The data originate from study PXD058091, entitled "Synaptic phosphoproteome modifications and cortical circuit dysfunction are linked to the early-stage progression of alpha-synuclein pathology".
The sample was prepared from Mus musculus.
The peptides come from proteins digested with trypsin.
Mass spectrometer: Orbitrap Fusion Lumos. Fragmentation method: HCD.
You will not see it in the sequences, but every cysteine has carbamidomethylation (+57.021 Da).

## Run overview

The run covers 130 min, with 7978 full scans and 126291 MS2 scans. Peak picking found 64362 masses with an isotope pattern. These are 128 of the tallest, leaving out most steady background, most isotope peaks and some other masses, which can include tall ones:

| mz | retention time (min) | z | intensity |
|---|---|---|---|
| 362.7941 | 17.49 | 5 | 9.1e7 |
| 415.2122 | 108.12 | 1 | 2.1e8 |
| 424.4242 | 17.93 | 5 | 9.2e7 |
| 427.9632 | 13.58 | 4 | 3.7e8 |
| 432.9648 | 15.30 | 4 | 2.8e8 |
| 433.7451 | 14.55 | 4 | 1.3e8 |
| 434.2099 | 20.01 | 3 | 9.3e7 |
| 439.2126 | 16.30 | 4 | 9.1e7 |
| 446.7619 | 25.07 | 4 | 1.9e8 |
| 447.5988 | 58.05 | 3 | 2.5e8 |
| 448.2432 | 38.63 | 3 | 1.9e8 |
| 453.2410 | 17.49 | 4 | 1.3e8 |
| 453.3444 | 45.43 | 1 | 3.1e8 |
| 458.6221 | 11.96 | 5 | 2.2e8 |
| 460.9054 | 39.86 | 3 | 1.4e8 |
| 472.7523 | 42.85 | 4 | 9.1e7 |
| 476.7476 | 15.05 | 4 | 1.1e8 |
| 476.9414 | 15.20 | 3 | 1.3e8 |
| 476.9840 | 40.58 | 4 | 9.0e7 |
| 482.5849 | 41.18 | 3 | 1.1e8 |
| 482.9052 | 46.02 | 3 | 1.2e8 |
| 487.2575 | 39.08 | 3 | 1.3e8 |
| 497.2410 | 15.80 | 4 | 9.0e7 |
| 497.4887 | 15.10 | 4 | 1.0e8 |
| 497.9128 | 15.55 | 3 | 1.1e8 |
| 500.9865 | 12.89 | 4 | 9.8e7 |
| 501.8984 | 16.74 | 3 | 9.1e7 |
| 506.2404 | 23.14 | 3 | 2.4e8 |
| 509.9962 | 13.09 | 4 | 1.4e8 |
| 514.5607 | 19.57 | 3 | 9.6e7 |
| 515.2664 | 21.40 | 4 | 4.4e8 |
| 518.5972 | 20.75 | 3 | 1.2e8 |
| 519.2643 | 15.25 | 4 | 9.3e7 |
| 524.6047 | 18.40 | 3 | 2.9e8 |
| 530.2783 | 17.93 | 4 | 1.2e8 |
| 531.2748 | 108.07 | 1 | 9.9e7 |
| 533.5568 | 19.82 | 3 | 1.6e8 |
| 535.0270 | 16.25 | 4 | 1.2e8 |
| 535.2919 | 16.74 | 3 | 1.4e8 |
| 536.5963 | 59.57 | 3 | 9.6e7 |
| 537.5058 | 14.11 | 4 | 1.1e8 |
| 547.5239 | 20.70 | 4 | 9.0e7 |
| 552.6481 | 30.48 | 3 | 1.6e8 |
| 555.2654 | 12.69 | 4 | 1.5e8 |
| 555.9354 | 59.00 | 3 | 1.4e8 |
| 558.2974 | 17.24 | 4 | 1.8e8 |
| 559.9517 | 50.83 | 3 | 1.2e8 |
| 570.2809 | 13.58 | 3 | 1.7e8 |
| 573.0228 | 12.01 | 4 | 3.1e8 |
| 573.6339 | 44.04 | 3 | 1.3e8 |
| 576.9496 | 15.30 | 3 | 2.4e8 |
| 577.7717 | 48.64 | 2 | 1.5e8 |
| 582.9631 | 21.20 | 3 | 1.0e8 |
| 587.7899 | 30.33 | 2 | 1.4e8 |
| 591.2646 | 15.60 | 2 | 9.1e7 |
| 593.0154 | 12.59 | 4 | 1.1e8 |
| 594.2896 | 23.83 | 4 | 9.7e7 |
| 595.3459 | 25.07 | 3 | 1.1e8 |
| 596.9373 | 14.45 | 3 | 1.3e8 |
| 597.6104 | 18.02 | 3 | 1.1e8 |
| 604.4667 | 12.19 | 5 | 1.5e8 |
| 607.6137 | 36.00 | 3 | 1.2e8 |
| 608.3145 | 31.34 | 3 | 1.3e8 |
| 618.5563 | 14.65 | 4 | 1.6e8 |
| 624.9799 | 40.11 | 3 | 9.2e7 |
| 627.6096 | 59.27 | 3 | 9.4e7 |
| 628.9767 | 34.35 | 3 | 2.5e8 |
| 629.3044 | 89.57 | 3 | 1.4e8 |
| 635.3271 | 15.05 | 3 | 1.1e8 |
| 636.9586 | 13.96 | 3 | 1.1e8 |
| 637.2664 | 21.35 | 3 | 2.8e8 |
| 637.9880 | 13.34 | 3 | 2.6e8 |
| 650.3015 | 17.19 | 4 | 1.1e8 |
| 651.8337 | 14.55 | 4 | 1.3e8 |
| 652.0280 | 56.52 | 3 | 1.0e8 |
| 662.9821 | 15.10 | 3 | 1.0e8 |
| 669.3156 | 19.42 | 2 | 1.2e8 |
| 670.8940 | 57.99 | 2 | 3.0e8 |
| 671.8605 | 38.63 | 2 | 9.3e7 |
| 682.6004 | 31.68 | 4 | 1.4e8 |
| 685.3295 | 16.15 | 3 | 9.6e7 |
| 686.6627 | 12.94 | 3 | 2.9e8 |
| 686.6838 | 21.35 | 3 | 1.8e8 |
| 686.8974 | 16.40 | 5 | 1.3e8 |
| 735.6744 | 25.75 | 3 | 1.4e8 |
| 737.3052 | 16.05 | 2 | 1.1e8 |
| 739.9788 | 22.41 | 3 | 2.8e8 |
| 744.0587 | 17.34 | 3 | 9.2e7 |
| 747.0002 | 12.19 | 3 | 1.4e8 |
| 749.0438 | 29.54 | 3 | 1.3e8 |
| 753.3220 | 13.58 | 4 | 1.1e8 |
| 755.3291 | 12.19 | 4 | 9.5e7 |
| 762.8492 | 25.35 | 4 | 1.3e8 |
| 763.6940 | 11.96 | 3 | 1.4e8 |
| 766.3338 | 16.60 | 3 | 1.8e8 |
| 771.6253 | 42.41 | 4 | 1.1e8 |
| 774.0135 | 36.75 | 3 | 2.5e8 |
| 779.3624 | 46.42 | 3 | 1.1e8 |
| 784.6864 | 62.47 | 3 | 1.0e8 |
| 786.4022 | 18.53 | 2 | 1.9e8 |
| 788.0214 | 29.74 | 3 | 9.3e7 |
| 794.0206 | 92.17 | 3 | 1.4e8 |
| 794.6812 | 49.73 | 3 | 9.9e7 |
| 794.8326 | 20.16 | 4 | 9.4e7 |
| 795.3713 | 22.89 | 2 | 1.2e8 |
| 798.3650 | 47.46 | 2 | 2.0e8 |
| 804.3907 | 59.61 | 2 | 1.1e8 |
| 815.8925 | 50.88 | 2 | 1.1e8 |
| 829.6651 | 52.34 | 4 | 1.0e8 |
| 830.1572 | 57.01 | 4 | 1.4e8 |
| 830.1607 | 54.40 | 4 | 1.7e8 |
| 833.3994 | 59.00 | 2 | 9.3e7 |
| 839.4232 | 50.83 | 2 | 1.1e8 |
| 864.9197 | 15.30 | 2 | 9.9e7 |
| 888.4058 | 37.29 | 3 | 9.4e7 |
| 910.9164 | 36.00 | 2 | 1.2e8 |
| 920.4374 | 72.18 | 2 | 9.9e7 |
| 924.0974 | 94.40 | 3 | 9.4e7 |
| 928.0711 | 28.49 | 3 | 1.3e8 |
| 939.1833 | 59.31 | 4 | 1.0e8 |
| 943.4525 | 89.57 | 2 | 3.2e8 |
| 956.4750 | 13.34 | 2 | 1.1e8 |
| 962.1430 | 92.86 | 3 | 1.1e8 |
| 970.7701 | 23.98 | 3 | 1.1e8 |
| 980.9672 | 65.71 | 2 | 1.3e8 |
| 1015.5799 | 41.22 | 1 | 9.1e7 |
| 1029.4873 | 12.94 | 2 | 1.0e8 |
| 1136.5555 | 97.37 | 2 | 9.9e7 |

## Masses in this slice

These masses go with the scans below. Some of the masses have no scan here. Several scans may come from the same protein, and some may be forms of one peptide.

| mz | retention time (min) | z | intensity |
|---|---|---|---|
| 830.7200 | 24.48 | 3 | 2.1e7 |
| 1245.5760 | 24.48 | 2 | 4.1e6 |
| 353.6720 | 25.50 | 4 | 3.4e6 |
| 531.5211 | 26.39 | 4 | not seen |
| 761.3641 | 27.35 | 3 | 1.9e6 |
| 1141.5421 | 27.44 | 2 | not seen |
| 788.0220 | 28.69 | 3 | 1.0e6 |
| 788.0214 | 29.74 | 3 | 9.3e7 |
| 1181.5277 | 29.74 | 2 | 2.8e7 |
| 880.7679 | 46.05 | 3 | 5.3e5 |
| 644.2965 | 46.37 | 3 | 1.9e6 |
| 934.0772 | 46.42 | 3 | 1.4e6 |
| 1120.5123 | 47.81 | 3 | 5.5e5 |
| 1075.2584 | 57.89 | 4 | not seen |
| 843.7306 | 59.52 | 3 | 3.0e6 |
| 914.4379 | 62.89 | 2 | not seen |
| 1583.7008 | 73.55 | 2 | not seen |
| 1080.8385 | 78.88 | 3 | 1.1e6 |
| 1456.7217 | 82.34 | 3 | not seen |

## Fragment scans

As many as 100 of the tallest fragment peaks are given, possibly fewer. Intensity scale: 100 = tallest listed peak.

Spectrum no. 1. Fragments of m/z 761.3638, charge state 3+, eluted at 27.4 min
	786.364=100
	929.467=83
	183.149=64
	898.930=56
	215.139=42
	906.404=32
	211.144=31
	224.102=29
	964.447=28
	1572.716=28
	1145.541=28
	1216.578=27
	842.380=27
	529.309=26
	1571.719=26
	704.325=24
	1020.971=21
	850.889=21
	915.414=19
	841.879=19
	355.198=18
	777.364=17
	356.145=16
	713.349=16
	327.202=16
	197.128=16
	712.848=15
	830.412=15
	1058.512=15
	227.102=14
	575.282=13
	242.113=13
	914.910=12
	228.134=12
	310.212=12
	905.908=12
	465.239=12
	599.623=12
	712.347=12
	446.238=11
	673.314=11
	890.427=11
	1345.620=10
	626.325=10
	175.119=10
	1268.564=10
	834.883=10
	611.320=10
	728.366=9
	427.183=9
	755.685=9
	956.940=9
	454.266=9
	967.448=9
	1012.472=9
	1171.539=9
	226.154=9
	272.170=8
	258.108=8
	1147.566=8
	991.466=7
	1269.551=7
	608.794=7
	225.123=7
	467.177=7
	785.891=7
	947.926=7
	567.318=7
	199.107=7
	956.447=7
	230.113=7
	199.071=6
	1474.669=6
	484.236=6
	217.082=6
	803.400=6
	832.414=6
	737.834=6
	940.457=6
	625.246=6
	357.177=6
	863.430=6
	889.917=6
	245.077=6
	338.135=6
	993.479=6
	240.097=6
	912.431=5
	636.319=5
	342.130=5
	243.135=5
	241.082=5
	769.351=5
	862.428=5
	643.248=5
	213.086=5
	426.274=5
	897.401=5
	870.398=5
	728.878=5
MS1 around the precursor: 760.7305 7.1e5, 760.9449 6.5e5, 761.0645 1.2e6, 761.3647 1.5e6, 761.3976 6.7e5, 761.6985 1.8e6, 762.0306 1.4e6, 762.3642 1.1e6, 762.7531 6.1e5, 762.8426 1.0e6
Ion assignments: 786.364 y(14)^2+; 929.467 y(8); 183.149 internal PI-CO; 906.404 y(16)-NH3^2+; 211.144 internal PI; 224.102 b(3)-H2O; 964.447 y(17)^2+; 1572.716 y(14) iso1; 1145.541 y(10); 1216.578 y(11); 842.380 y(15)-H2O^2+ iso1; 1571.719 y(14); 704.325 y(6); 850.889 y(15)^2+; 915.414 y(16)^2+ iso1; 841.879 y(15)-H2O^2+; 355.198 b(4); 777.364 y(14)-H2O^2+; 356.145 internal EPE; 713.349 y(19)^3+; 327.202 a(4); 1058.512 y(9); 227.102 internal EP; 575.282 y(5); 242.113 b(3); 914.910 y(16)^2+; 228.134 internal VQ; 310.212 internal PIV; 905.908 y(16)-H2O^2+; 465.239 y(8)^2+; 446.238 y(4); 673.314 y(12)^2+; 1345.620 y(12); 175.119 y(1); 427.183 internal PEEA; 755.685 prec-NH3^3+; 454.266 b(5); 1012.472 y(18)-NH3^2+; 226.154 internal PK; 272.170 y(2); 258.108 internal QE; 608.794 y(11)^2+; 567.318 internal PIVQE; 199.107 internal EP-CO; 230.113 internal QE-CO; 199.071 internal SE-H2O; 1474.669 y(13); 217.082 internal SE; 832.414 y(7); 737.834 y(13)^2+; 357.177 internal VQE; 338.135 internal EPE-H2O; 240.097 internal QE-H2O; 426.274 a(5)
Best match: GSPIVQEPEEASEPKEESSPR
Confidence: 0.99

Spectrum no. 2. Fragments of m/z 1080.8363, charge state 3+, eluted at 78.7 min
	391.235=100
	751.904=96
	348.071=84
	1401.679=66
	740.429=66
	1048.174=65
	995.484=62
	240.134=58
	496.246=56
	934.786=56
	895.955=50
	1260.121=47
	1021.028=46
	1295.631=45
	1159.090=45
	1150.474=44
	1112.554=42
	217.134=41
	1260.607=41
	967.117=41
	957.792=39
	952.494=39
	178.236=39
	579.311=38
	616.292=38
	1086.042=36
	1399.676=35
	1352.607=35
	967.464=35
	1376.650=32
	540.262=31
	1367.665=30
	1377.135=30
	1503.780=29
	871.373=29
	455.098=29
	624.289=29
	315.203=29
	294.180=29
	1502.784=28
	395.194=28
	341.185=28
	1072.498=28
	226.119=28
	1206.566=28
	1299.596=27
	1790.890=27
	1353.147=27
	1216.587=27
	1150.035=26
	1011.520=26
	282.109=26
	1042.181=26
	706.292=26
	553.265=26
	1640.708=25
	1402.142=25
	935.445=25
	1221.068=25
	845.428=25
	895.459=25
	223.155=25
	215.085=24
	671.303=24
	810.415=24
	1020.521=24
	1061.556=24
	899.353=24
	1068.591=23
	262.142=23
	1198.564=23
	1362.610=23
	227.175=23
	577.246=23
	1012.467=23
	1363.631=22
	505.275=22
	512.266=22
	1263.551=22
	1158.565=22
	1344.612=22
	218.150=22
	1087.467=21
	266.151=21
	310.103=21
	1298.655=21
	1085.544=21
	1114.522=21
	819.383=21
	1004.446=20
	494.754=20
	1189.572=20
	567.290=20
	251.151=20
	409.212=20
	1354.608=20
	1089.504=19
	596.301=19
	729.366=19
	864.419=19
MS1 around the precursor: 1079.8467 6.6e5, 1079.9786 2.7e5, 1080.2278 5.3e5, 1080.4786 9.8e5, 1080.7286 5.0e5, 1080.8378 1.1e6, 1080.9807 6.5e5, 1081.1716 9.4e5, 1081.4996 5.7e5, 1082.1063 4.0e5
Ion assignments: 391.235 y(3); 751.904 y(14)^2+; 895.955 y(17)^2+ iso1; 1021.028 y(19)^2+ iso1; 1352.607 b(13)-H3PO4; 1503.780 y(14) iso1; 624.289 b(7)-H3PO4; 294.180 y(2); 1502.784 y(14); 341.185 b(4)-H3PO4; 1011.520 y(19)-H2O^2+; 553.265 b(6)-H3PO4; 895.459 y(17)^2+; 1020.521 y(19)^2+; 1061.556 y(10); 505.275 y(4); 1158.565 y(21)^2+; 1189.572 b(23)-H3PO4^2+; 1089.504 b(21)-H3PO4^2+
Best match: ASLS[+79.9663]PDASDFEHITADTPSRPLSATSNPFK isolated at M+1
Confidence: 0.75
Close rivals: AS[+79.9663]LSPDASDFEHITADTPSRPLSATSNPFK isolated at M+1 - 0.10; other - 0.15
Too few site-determining ions to place the modification firmly.

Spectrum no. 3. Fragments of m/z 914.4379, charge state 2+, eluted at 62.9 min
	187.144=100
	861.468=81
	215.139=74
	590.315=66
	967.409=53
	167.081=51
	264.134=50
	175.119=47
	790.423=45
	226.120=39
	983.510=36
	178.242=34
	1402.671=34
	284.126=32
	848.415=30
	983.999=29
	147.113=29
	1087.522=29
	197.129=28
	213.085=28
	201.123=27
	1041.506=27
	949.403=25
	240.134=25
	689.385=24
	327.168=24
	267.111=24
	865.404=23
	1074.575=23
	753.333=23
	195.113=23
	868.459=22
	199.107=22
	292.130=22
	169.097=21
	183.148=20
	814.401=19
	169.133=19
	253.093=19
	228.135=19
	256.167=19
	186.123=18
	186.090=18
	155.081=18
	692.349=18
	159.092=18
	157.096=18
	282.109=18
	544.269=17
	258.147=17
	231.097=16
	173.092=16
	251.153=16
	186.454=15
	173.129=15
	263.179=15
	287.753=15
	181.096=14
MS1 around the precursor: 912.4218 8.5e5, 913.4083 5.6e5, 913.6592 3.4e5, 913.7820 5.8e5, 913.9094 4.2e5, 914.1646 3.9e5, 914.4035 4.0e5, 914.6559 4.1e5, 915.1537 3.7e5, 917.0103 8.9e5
Ion assignments: 187.144 a(2); 861.468 y(8); 215.139 b(2); 590.315 y(5); 967.409 b(9); 790.423 y(7); 1402.671 y(14)-H3PO4; 147.113 y(1); 197.129 b(2)-H2O; 1041.506 b(11)-H3PO4; 949.403 b(9)-H2O; 689.385 y(6); 1074.575 y(10); 258.147 y(2)-H2O
Best match: TLLGS[+79.9663]SDNVATVSNIEK
Confidence: 0.70
Close rivals: TLLGSS[+79.9663]DNVATVSNIEK - 0.30
Too few site-determining ions to place the modification firmly.

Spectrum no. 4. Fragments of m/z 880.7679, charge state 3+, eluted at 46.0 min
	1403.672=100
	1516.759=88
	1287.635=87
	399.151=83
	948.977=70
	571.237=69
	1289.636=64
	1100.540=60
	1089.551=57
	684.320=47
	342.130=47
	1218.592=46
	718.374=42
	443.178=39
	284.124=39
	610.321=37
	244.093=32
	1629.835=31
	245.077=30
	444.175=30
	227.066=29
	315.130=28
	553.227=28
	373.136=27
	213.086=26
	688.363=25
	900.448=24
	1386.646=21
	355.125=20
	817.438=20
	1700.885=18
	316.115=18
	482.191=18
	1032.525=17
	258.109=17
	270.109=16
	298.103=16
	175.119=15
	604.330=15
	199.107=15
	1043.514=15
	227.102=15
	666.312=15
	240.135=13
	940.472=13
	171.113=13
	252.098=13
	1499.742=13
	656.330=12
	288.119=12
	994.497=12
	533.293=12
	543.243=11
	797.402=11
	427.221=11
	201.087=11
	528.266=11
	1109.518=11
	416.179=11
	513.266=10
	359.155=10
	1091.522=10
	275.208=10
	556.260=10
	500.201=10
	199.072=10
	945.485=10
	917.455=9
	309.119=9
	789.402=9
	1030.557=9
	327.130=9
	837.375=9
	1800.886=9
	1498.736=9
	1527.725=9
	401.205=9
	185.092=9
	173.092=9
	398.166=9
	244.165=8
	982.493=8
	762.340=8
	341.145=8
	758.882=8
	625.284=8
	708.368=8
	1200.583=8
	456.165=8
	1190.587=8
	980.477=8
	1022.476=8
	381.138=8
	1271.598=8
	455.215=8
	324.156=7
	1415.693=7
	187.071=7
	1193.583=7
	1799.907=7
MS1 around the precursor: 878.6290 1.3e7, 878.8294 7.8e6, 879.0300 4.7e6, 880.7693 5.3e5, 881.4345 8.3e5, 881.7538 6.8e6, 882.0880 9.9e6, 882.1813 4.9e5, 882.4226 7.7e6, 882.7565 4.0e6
Ion assignments: 1516.759 y(13); 1287.635 y(11); 948.977 y(17)^2+; 342.130 internal PED; 443.178 b(4); 284.124 internal PEG; 610.321 internal PPEGTK; 688.363 y(6); 900.448 y(16)^2+; 270.109 internal EGT-H2O; 175.119 y(1); 199.107 b(2); 940.472 y(17)-NH3^2+; 171.113 a(2); 1499.742 y(13)-NH3; 288.119 internal EGT; 528.266 a(5); 513.266 internal PEGTK; 556.260 b(5); 917.455 y(8); 789.402 y(7); 1030.557 y(9); 758.882 y(13)^2+; 625.284 b(6)-H2O; 708.368 y(12)^2+; 1190.587 y(10); 455.215 internal PEDI; 324.156 internal PPE; 1799.907 y(16)
Best match: TPEDISTPPEGTKPCLQTPVTSER
Confidence: 0.99

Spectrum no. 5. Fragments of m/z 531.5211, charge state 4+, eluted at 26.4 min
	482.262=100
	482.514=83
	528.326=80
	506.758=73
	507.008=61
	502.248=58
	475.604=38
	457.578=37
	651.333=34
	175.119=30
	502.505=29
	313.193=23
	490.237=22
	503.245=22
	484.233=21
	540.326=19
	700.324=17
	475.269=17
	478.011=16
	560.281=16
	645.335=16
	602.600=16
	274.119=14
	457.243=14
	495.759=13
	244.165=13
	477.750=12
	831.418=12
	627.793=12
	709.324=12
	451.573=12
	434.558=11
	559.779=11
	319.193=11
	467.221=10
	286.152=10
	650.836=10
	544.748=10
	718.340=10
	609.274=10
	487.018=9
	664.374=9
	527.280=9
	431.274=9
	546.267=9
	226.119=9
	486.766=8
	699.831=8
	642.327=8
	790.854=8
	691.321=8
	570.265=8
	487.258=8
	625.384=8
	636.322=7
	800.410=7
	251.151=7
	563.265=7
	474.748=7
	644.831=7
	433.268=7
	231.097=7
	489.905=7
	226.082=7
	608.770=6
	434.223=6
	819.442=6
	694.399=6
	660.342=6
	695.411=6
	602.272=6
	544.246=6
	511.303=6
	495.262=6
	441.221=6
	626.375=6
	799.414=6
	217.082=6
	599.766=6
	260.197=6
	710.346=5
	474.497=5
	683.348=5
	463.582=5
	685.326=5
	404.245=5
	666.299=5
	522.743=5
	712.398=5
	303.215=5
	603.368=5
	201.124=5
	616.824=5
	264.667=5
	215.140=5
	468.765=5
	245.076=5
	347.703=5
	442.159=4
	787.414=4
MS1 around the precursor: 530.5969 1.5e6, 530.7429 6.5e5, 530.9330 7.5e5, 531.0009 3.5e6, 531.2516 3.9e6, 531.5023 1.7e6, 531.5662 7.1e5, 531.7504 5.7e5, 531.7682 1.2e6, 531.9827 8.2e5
Ion assignments: none made
Best match: unassigned

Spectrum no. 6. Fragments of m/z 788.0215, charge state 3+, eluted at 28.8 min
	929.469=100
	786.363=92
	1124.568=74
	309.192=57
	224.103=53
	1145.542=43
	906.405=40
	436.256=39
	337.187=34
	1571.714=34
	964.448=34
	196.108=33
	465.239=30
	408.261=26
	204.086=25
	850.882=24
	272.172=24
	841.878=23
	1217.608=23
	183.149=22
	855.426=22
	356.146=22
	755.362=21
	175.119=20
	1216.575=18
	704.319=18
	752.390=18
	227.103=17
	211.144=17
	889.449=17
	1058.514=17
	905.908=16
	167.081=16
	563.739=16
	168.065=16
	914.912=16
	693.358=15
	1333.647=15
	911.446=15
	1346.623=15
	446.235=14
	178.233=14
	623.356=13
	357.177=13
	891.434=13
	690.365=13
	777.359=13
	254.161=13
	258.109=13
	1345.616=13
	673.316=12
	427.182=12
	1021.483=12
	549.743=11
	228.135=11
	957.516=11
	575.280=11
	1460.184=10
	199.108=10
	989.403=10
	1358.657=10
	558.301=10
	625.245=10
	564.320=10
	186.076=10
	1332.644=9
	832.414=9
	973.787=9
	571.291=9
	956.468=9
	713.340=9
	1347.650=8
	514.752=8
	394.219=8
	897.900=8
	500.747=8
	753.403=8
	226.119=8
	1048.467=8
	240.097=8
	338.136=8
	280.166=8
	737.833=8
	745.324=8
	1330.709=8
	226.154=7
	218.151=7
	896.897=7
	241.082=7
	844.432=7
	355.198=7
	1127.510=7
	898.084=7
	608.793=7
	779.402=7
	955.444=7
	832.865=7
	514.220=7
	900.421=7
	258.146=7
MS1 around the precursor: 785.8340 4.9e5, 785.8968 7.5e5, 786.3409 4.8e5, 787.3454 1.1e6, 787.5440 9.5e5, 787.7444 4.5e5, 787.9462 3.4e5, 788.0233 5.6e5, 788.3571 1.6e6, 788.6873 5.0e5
Relative to scan 1, the neutral mass is about 79.97 Da heavier. Shared peaks include scan 1's y(12), y(12)^2+, y(13)^2+, y(14), y(14)^2+, y(15)^2+, y(16)^2+ and y(17)^2+.
Ion assignments: 929.469 y(8); 786.363 y(14)^2+; 224.103 b(3)-H3PO4; 1145.542 y(10); 906.405 y(16)-NH3^2+; 436.256 b(5)-H3PO4; 337.187 b(4)-H3PO4; 1571.714 y(14); 964.448 y(17)^2+; 465.239 y(8)^2+; 850.882 y(15)^2+; 272.172 y(2); 841.878 y(15)-H2O^2+; 183.149 internal PI-CO; 356.146 internal EPE; 755.362 prec-H3PO4^3+; 175.119 y(1); 1216.575 y(11); 704.319 y(6); 227.103 internal EP; 211.144 internal PI; 1058.514 y(9); 905.908 y(16)-H2O^2+; 914.912 y(16)^2+; 693.358 b(7)-H3PO4; 911.446 y(8)-H2O; 1346.623 y(12) iso1; 446.235 y(4); 357.177 internal VQE; 777.359 y(14)-H2O^2+; 254.161 y(2)-H2O; 258.109 internal QE; 1345.616 y(12); 673.316 y(12)^2+; 427.182 internal PEEA; 228.135 internal VQ; 575.280 y(5); 199.108 internal EP-CO; 564.320 b(6)-H3PO4; 832.414 y(7); 240.097 internal QE-H2O; 338.136 internal EPE-H2O; 737.833 y(13)^2+; 226.154 internal PK; 355.198 internal EPK; 608.793 y(11)^2+; 955.444 y(17)-H2O^2+; 258.146 internal KE
Best match: GS[+79.9663]PIVQEPEEASEPKEESSPR
Confidence: 0.99

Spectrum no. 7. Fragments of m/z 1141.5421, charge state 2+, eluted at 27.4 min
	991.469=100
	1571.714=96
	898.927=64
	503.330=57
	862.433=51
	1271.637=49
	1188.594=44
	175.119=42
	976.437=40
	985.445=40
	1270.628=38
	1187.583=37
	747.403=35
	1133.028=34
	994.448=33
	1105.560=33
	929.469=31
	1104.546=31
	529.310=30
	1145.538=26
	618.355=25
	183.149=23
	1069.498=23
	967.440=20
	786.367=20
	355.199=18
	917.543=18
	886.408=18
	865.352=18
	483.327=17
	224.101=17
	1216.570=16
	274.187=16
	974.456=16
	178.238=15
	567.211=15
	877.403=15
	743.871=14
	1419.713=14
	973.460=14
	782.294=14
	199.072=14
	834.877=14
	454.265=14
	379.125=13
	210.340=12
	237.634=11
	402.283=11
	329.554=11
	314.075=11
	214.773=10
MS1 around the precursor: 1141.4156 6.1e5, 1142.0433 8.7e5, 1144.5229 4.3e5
The same neutral mass as scan 1, at another charge and at about the same time. The peaks in common include scan 1's b(4), b(5), y(1), y(8), y(10), y(11), y(14) and y(14)^2+.
Ion assignments: 1571.714 y(14); 175.119 y(1); 1133.028 prec-NH3^2+; 929.469 y(8); 1145.538 y(10); 1069.498 y(19)^2+; 786.367 y(14)^2+; 355.199 b(4); 224.101 b(3)-H2O; 1216.570 y(11); 454.265 b(5)
Best match: GSPIVQEPEEASEPKEESSPR
Confidence: 0.90

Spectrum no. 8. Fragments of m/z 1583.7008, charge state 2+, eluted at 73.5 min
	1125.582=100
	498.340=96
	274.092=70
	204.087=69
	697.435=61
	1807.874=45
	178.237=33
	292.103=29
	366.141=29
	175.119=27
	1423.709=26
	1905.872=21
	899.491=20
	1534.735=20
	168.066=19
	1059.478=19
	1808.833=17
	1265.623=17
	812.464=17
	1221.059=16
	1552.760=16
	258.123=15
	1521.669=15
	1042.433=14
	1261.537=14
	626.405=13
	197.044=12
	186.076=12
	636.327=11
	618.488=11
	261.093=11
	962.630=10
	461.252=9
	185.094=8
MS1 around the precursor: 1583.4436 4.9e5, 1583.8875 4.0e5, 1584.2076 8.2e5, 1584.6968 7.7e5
Ion assignments: 1125.582 y(10); 498.340 y(4); 697.435 y(6); 1807.874 y(18)-H3PO4; 175.119 y(1); 1423.709 y(14)-H3PO4; 1905.872 y(18); 899.491 y(8); 1534.735 prec-H3PO4^2+; 1059.478 b(10); 1808.833 y(17); 812.464 y(7); 1552.760 y(15)-H3PO4; 258.123 b(2); 1521.669 y(14); 1042.433 b(10)-NH3; 1261.537 b(12); 626.405 y(5); 185.094 internal PS
Best match: WALSTEDANASDPSAEGTAS[+79.9663]PESDAQPLIR
Confidence: 0.85
Close rivals: other - 0.15

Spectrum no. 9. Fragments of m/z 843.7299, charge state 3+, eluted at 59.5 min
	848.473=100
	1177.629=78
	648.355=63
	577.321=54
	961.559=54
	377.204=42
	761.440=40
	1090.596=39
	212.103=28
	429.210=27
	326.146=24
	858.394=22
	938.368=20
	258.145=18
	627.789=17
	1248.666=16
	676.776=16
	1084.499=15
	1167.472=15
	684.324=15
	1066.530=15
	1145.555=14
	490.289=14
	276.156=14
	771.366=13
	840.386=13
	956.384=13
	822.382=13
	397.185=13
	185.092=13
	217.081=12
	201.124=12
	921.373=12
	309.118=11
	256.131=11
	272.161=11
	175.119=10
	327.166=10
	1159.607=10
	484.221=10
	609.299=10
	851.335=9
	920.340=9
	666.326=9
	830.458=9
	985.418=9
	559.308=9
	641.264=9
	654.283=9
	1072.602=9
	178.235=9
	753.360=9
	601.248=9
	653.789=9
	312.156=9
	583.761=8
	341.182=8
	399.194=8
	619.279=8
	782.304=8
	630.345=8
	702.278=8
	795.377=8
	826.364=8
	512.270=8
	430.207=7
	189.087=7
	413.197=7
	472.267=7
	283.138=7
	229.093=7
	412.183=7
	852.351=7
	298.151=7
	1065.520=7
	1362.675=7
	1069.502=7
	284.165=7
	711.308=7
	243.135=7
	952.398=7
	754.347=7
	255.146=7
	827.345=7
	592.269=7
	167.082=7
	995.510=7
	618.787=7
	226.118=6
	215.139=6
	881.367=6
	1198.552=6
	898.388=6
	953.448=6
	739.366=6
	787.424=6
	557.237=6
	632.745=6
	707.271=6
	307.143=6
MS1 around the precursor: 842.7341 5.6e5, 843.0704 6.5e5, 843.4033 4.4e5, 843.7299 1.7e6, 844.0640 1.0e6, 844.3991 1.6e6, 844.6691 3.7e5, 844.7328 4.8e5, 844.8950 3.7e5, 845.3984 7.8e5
Ion assignments: 848.473 y(8); 1177.629 y(11); 648.355 y(6); 577.321 y(5); 961.559 y(9); 377.204 y(3); 761.440 y(7); 1090.596 y(10); 212.103 internal PN; 429.210 b(5)-H3PO4; 326.146 internal PNN; 858.394 b(10)-H3PO4; 938.368 b(10)-H2O; 258.145 y(2)-H2O; 627.789 b(14)-H3PO4^2+; 1248.666 y(12); 676.776 b(14)^2+; 1167.472 b(12); 684.324 b(8)-H3PO4; 490.289 y(4); 276.156 y(2); 771.366 b(9)-H3PO4; 956.384 b(10); 397.185 internal PNNA; 185.092 internal SP; 217.081 internal SE; 201.124 internal LS; 256.131 internal PTG; 272.161 internal SLA; 1159.607 y(11)-H2O; 851.335 b(9)-H2O; 830.458 y(8)-H2O; 559.308 y(5)-H2O; 641.264 b(13)^2+; 1072.602 y(10)-H2O; 782.304 b(8); 630.345 y(6)-H2O; 189.087 internal SE-CO; 229.093 internal NN; 1069.502 b(12)-H3PO4; 243.135 internal EL; 592.269 b(13)-H3PO4^2+; 167.082 internal SP-H2O; 215.139 internal LT; 632.745 b(13)-NH3^2+; 707.271 b(7)-H2O
Best match: SSKGS[+79.9663]PTGSSPNNASELSLASLTEK
Confidence: 0.80
Close rivals: SS[+79.9663]KGSPTGSSPNNASELSLASLTEK - 0.15
Too few site-determining ions to place the modification firmly.

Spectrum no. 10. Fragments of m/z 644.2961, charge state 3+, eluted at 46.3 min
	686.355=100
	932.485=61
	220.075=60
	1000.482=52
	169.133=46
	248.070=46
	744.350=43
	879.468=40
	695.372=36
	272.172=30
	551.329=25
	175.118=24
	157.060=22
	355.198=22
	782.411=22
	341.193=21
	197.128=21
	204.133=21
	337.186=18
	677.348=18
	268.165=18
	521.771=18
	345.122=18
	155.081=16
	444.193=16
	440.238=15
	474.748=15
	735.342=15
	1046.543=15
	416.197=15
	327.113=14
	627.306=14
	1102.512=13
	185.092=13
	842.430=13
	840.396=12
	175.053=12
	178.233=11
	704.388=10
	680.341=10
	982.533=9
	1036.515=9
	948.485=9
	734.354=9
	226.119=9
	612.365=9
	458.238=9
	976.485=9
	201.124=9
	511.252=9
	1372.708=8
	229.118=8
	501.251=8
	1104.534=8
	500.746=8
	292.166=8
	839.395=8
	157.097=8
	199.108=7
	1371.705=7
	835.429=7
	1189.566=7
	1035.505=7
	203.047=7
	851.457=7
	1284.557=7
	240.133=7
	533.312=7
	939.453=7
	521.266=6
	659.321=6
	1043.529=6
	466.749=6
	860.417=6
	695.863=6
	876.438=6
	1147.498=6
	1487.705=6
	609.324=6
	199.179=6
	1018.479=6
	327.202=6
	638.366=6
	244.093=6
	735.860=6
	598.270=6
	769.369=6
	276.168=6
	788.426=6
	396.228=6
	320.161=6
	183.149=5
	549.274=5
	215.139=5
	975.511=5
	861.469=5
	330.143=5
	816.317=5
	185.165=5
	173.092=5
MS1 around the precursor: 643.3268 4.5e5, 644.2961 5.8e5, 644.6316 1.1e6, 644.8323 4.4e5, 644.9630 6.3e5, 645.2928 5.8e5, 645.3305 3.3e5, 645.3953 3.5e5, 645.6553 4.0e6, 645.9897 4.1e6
Ion assignments: 220.075 a(2); 248.070 b(2); 744.350 y(15)^2+; 879.468 y(9); 695.372 y(7); 551.329 y(5); 355.198 internal PGLS; 782.411 y(8); 341.193 y(3); 204.133 y(2); 268.165 internal PGL; 345.122 b(3); 444.193 b(4); 440.238 y(9)^2+; 474.748 y(10)-H3PO4^2+; 735.342 y(15)-H2O^2+; 416.197 a(4); 327.113 b(3)-H2O; 948.485 y(10)-H3PO4; 1035.505 y(11)-H3PO4; 1487.705 y(15); 638.366 y(6); 598.270 b(6); 276.168 y(5)^2+; 861.469 y(9)-H2O
Best match: CSPVPGLSSS[+79.9663]PSGSPLHGK
Confidence: 0.95

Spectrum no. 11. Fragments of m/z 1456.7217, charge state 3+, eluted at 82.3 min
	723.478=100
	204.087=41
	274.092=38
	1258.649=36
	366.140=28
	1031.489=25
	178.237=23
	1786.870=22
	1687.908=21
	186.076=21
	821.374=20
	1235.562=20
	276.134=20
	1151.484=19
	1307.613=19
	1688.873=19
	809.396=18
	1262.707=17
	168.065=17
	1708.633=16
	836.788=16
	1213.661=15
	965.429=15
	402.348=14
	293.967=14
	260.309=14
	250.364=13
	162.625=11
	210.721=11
Ion assignments: none made
Best match: no confident match

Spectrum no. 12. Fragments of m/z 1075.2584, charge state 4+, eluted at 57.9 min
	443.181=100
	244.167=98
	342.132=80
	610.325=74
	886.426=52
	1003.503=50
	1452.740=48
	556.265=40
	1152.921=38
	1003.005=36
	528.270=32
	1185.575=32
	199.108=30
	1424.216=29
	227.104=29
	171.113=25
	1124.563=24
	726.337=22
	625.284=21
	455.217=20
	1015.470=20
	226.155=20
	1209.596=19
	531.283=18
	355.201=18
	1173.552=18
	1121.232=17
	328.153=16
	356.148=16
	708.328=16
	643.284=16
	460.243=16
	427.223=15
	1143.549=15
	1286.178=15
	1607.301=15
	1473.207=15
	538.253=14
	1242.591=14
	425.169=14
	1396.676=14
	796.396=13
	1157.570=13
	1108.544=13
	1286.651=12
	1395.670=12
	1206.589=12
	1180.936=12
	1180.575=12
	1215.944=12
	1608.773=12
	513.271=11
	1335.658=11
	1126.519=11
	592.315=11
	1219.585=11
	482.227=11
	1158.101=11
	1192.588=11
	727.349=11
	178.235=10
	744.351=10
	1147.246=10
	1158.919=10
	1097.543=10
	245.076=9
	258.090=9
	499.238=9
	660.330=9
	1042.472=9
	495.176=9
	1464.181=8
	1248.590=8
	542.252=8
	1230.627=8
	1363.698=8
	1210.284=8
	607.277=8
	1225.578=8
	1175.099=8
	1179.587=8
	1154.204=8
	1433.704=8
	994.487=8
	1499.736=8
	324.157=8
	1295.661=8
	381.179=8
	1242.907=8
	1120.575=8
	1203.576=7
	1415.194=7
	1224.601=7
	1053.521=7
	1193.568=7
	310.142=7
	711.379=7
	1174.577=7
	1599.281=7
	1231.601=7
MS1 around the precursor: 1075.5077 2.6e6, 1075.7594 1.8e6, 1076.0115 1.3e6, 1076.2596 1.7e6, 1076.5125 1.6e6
Relative to scan 4, this peptide measures about 1657.72 Da heavier. Shared peaks include that scan's b(2), b(4) and b(5).
Ion assignments: 443.181 b(4); 244.167 y(2); 342.132 internal PED; 610.325 internal PPEGTK; 886.426 y(8); 1452.740 y(13); 556.265 b(5); 528.270 a(5); 1185.575 y(32)^3+; 199.108 b(2); 1424.216 y(26)-H3PO4^2+; 227.104 internal PE; 171.113 a(2); 1124.563 y(21)-H3PO4^2+; 726.337 b(7)-H2O; 625.284 b(6)-H2O; 455.217 internal PEDI; 1015.470 y(9); 226.155 y(2)-H2O; 531.283 y(5); 355.201 y(3)-H2O; 1173.552 y(21)^2+; 328.153 b(3); 356.148 internal EPE; 643.284 b(6); 460.243 y(4); 1143.549 y(10); 1607.301 y(29)-H2O^2+; 1473.207 y(26)^2+; 538.253 b(5)-H2O; 1242.591 y(11); 425.169 b(4)-H2O; 513.271 y(5)-H2O; 1335.658 b(13)-H2O; 1126.519 y(10)-NH3; 482.227 internal PPEGT; 744.351 b(7); 499.238 y(9)-H2O^2+; 660.330 y(6); 1464.181 y(26)-H2O^2+; 542.252 internal PEDIS; 1225.578 b(12); 1175.099 y(22)-H3PO4^2+; 1433.704 b(14)-NH3; 324.157 internal PPE; 1295.661 y(24)-H3PO4^2+; 381.179 internal PPEG; 1224.601 b(23)-H2O^2+; 310.142 b(3)-H2O
Best match: TPEDISTPPEGTKPCLQTPVTSERGS[+79.9663]PIVQEPEEASEPK
Confidence: 0.65
Close rivals: TPEDISTPPEGTKPCLQTPVTS[+79.9663]ERGSPIVQEPEEASEPK - 0.20; TPEDISTPPEGTKPCLQTPVT[+79.9663]SERGSPIVQEPEEASEPK - 0.10
Too few site-determining ions to place the modification firmly.

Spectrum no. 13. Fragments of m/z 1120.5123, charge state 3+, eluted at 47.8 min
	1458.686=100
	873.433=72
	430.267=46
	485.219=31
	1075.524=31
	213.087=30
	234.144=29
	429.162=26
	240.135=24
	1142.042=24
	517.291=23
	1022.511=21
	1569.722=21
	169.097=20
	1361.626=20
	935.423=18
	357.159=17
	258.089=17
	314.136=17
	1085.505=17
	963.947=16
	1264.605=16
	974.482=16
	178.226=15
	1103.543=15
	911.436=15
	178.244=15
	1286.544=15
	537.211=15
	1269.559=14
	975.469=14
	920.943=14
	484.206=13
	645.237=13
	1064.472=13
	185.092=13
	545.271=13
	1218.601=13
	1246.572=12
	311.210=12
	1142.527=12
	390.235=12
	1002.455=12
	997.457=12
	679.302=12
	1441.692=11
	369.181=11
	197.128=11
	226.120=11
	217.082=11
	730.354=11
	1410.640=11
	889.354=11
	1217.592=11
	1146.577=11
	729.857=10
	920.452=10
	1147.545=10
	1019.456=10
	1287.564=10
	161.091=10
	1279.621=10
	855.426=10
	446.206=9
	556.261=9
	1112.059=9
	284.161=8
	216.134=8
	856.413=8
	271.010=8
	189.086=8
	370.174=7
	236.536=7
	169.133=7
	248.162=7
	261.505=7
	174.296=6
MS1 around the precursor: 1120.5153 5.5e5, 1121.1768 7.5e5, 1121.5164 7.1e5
Ion assignments: 430.267 y(4); 234.144 y(2); 429.162 internal PDTD; 1142.042 y(21)^2+; 517.291 y(5); 314.136 internal PDT; 1085.505 y(20)^2+; 963.947 y(18)^2+; 1103.543 y(10); 911.436 y(17)-H2O^2+; 484.206 b(5)-H2O; 645.237 internal PDTDSE; 920.452 y(17)^2+; 1019.456 y(19)-NH3^2+; 1287.564 b(12)-H2O; 161.091 a(2); 1279.621 y(12)-H2O; 284.161 internal SPV; 216.134 y(2)-H2O; 189.086 b(2)
Best match: TSPDTDSEMLIDQSPSDDKGHTEENLSPVSK
Confidence: 0.90

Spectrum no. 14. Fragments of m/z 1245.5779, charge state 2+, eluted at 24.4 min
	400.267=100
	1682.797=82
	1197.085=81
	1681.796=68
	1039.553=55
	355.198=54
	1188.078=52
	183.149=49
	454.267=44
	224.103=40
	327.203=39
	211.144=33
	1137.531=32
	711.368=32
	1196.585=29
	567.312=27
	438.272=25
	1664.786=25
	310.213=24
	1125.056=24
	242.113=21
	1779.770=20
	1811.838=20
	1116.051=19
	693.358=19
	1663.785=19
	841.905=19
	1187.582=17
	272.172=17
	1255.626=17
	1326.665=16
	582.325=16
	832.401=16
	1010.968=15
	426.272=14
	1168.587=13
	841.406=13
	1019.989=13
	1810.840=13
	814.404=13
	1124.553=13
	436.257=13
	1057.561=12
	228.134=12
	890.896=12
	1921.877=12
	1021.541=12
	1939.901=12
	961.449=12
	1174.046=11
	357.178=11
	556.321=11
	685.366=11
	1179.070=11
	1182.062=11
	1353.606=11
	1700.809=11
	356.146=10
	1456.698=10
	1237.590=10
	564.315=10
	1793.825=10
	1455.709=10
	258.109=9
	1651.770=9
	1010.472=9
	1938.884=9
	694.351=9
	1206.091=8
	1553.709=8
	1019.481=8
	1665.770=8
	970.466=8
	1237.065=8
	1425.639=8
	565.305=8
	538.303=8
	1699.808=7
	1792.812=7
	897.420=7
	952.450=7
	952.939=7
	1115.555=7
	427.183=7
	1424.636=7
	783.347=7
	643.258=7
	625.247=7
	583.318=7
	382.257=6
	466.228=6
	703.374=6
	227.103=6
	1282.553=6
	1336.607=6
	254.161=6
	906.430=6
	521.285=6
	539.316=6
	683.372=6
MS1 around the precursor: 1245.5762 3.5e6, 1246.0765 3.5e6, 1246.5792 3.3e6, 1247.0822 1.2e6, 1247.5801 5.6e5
Compared with scan 7, this peptide measures about 208.07 Da heavier. Recurring here: that scan's b(4) and b(5). Shifted by that mass: scan 7's y(11) to 1424.636 (y(12) here), y(14) to 1779.770 (y(15) here).
Ion assignments: 400.267 y(3); 1682.797 y(15)-H3PO4 iso1; 1681.796 y(15)-H3PO4; 1039.553 y(9)-H3PO4; 355.198 b(4); 183.149 internal PI-CO; 454.267 b(5); 224.103 b(3)-H2O; 327.203 a(4); 211.144 internal PI; 1137.531 b(11); 711.368 b(7); 1196.585 prec-H3PO4^2+; 567.312 internal PIVQE; 438.272 internal PIVQ; 310.213 internal PIV; 1125.056 y(20)-H3PO4^2+ iso1; 242.113 b(3); 1779.770 y(15); 1811.838 y(16)-H3PO4 iso1; 693.358 b(7)-H2O; 841.905 y(15)-H3PO4^2+ iso1; 1255.626 y(11)-H3PO4; 1326.665 y(12)-H3PO4; 582.325 b(6); 426.272 a(5); 1168.587 y(10)-H3PO4; 841.406 y(15)-H3PO4^2+; 1019.989 y(18)-H3PO4^2+ iso1; 1810.840 y(16)-H3PO4; 814.404 y(7)-H3PO4; 1124.553 y(20)-H3PO4^2+; 436.257 b(5)-H2O; 228.134 internal VQ; 1939.901 y(17)-H3PO4 iso1; 357.178 internal VQE; 556.321 y(5)-H3PO4; 685.366 y(6)-H3PO4; 1353.606 b(13); 356.146 internal EPE; 564.315 b(6)-H2O; 1455.709 y(13)-H3PO4; 258.109 internal QE; 1938.884 y(17)-H3PO4; 694.351 b(7)-NH3; 1553.709 y(13); 1019.481 y(18)-H3PO4^2+; 1237.065 prec-NH3^2+; 1425.639 y(12) iso1; 565.305 b(6)-NH3; 427.183 internal PEEA; 1424.636 y(12); 783.347 y(6); 643.258 internal PEEASE; 382.257 y(3)-H2O; 227.103 internal EP; 1336.607 b(13)-NH3; 254.161 internal PR; 683.372 a(7)
Best match: GSPIVQEPEEASEPKEESS[+79.9663]PRK
Confidence: 0.98

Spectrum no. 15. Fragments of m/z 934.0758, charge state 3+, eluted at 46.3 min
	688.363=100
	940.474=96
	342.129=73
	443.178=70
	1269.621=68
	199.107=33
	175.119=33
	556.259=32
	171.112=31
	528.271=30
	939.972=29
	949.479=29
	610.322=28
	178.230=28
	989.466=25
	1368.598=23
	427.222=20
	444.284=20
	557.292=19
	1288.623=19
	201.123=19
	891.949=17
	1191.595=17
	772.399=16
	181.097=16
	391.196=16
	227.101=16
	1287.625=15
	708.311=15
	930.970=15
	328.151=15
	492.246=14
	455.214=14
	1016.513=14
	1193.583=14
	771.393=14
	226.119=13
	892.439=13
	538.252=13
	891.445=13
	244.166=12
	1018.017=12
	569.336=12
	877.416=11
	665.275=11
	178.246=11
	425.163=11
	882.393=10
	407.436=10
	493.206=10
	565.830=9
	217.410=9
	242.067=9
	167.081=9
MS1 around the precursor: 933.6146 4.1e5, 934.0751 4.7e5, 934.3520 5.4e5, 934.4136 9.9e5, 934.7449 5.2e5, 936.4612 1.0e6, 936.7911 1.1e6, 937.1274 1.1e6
Relative to scan 4, this peptide measures about 159.92 Da heavier. Shared peaks include scan 4's b(2), b(4), b(5), y(1) and y(6).
Ion assignments: 688.363 y(6); 342.129 internal PED; 443.178 b(4); 1269.621 y(11)-H3PO4; 199.107 b(2); 175.119 y(1); 556.259 b(5); 171.112 a(2); 939.972 y(17)-H3PO4^2+; 610.322 internal PPEGTK; 201.123 internal IS; 891.949 y(16)-H3PO4^2+ iso1; 181.097 b(2)-H2O; 391.196 y(3); 227.101 internal PE; 708.311 b(13)-H2O^2+; 328.151 b(3); 492.246 y(4); 455.214 internal PEDI; 771.393 y(7)-H3PO4; 538.252 b(5)-H2O; 891.445 y(16)-H3PO4^2+; 425.163 b(4)-H2O
Best match: TPEDIST[+79.9663]PPEGTKPCLQT[+79.9663]PVTSER
Confidence: 0.85
Close rivals: TPEDIS[+79.9663]TPPEGTKPCLQT[+79.9663]PVTSER - 0.10
Too few site-determining ions to place the modification firmly.

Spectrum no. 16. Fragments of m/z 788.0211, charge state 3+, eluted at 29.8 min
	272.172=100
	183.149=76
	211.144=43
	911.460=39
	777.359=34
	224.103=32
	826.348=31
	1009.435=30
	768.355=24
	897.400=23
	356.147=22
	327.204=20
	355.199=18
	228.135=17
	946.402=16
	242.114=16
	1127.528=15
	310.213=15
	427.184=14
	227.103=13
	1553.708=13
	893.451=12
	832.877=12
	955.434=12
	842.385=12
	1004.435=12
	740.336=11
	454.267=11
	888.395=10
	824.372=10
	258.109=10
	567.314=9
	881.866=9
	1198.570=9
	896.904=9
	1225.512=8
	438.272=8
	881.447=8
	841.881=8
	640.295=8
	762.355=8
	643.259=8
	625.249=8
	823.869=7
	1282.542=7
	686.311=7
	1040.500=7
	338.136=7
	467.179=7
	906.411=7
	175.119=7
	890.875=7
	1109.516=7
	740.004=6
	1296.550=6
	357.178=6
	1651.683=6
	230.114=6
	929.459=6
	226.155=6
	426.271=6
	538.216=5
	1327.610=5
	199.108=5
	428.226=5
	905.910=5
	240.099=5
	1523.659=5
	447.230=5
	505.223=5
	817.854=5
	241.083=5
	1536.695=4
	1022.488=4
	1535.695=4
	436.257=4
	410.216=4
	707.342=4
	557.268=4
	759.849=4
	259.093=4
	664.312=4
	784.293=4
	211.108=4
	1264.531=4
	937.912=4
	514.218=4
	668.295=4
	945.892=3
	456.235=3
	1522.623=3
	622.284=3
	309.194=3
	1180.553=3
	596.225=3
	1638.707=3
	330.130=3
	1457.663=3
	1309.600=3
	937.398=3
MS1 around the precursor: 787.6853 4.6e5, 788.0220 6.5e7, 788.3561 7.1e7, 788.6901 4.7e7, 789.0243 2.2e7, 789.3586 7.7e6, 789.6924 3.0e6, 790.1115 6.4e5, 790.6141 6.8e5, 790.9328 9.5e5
Compared with scan 7, the neutral mass is about 79.97 Da heavier. Shared peaks include that scan's b(4), b(5) and y(1). Shifted by that mass, divided by the ion's charge: that scan's y(8) to 1009.435, y(10) to 1225.512, y(11) to 1296.550, y(14) to 1651.683, y(14)^2+ to 826.348.
Ion assignments: 272.172 y(2); 183.149 internal PI-CO; 211.144 internal PI; 911.460 y(8)-H3PO4; 777.359 y(14)-H3PO4^2+; 224.103 b(3)-H2O; 826.348 y(14)^2+; 1009.435 y(8); 356.147 internal EPE; 327.204 a(4); 355.199 b(4); 228.135 internal VQ; 242.114 b(3); 1127.528 y(10)-H3PO4; 310.213 internal PIV; 427.184 internal PEEA; 227.103 internal EP; 1553.708 y(14)-H3PO4; 842.385 y(15)-H3PO4^2+ iso1; 1004.435 y(17)^2+; 740.336 y(19)^3+ iso1; 454.267 b(5); 258.109 internal QE; 567.314 internal PIVQE; 881.866 y(15)-H2O^2+; 1198.570 y(11)-H3PO4; 1225.512 y(10); 438.272 internal PIVQ; 841.881 y(15)-H3PO4^2+; 643.259 internal PEEASE; 686.311 y(6)-H3PO4; 1040.500 y(9)-H3PO4; 338.136 internal EPE-H2O; 906.411 y(16)-H3PO4^2+ iso1; 175.119 y(1); 890.875 y(15)^2+; 740.004 y(19)^3+; 1296.550 y(11); 357.178 internal VQE; 1651.683 y(14); 230.114 internal QE-CO; 226.155 internal PK; 426.271 a(5); 1327.610 y(12)-H3PO4; 199.108 internal EP-CO; 428.226 y(4)-H3PO4; 905.910 y(16)-H3PO4^2+; 240.099 internal QE-H2O; 505.223 y(8)^2+; 241.083 internal EE-H2O; 436.257 b(5)-H2O; 557.268 y(5)-H3PO4; 259.093 internal EE; 664.312 y(12)-H3PO4^2+; 784.293 y(6); 514.218 internal PEEAS; 945.892 y(16)-H2O^2+; 456.235 y(8)-H3PO4^2+; 330.130 internal EEA
Best match: GSPIVQEPEEASEPKEESS[+79.9663]PR
Confidence: 0.85
Close rivals: GSPIVQEPEEASEPKEES[+79.9663]SPR - 0.10
Too few site-determining ions to place the modification firmly.

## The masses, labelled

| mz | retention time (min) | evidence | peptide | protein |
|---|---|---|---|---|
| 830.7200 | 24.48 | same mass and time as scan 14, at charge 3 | GSPIVQEPEEASEPKEESS[+79.9663]PRK | Ank2 |
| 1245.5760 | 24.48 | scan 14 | GSPIVQEPEEASEPKEESS[+79.9663]PRK | Ank2 |
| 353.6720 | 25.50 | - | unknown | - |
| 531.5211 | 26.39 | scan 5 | unknown | - |
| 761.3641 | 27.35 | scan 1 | GSPIVQEPEEASEPKEESSPR | Ank2 |
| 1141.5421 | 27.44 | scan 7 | GSPIVQEPEEASEPKEESSPR | Ank2 |
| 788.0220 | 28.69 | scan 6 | GS[+79.9663]PIVQEPEEASEPKEESSPR | Ank2 |
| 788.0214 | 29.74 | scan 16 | GSPIVQEPEEASEPKEESS[+79.9663]PR (site uncertain) | Ank2 |
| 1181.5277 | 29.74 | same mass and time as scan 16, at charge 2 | GSPIVQEPEEASEPKEESS[+79.9663]PR (site uncertain) | Ank2 |
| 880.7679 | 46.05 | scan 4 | TPEDISTPPEGTKPCLQTPVTSER | Ank2 |
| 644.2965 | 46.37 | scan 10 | CSPVPGLSSS[+79.9663]PSGSPLHGK | Bcas3 |
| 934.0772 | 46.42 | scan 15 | TPEDIST[+79.9663]PPEGTKPCLQT[+79.9663]PVTSER (site uncertain) | Ank2 |
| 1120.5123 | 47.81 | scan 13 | TSPDTDSEMLIDQSPSDDKGHTEENLSPVSK | Fam169a |
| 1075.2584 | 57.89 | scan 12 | TPEDISTPPEGTKPCLQTPVTSERGS[+79.9663]PIVQEPEEASEPK (site uncertain) | Ank2 |
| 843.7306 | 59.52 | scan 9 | SSKGS[+79.9663]PTGSSPNNASELSLASLTEK (site uncertain) | Specc1 |
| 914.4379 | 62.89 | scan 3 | TLLGS[+79.9663]SDNVATVSNIEK (site uncertain) | Fam169a |
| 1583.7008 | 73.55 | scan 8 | WALSTEDANASDPSAEGTAS[+79.9663]PESDAQPLIR | Specc1 |
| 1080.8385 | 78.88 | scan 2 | ASLS[+79.9663]PDASDFEHITADTPSRPLSATSNPFK isolated at M+1 (site uncertain) | Specc1 |
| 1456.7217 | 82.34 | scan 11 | unknown | - |

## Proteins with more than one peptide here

- Scans 1, 4, 6, 7, 12, 14, 15 and 16: 4 peptides of Ankyrin-2 (Ank2, Q8C8R3). These scans cover residues 3739-3784 of its 3898 residues.
- Scans 2, 8 and 9: 3 peptides of Cytospin-B (Specc1, Q5SXY1). These scans cover residues 197-226 and 321-375 of its 1067 residues.
- Scans 3 and 13: 2 peptides of Soluble lamin-associated protein of 75 kDa (Fam169a, Q5XG69). These scans cover residues 486-516 and 519-535 of its 665 residues.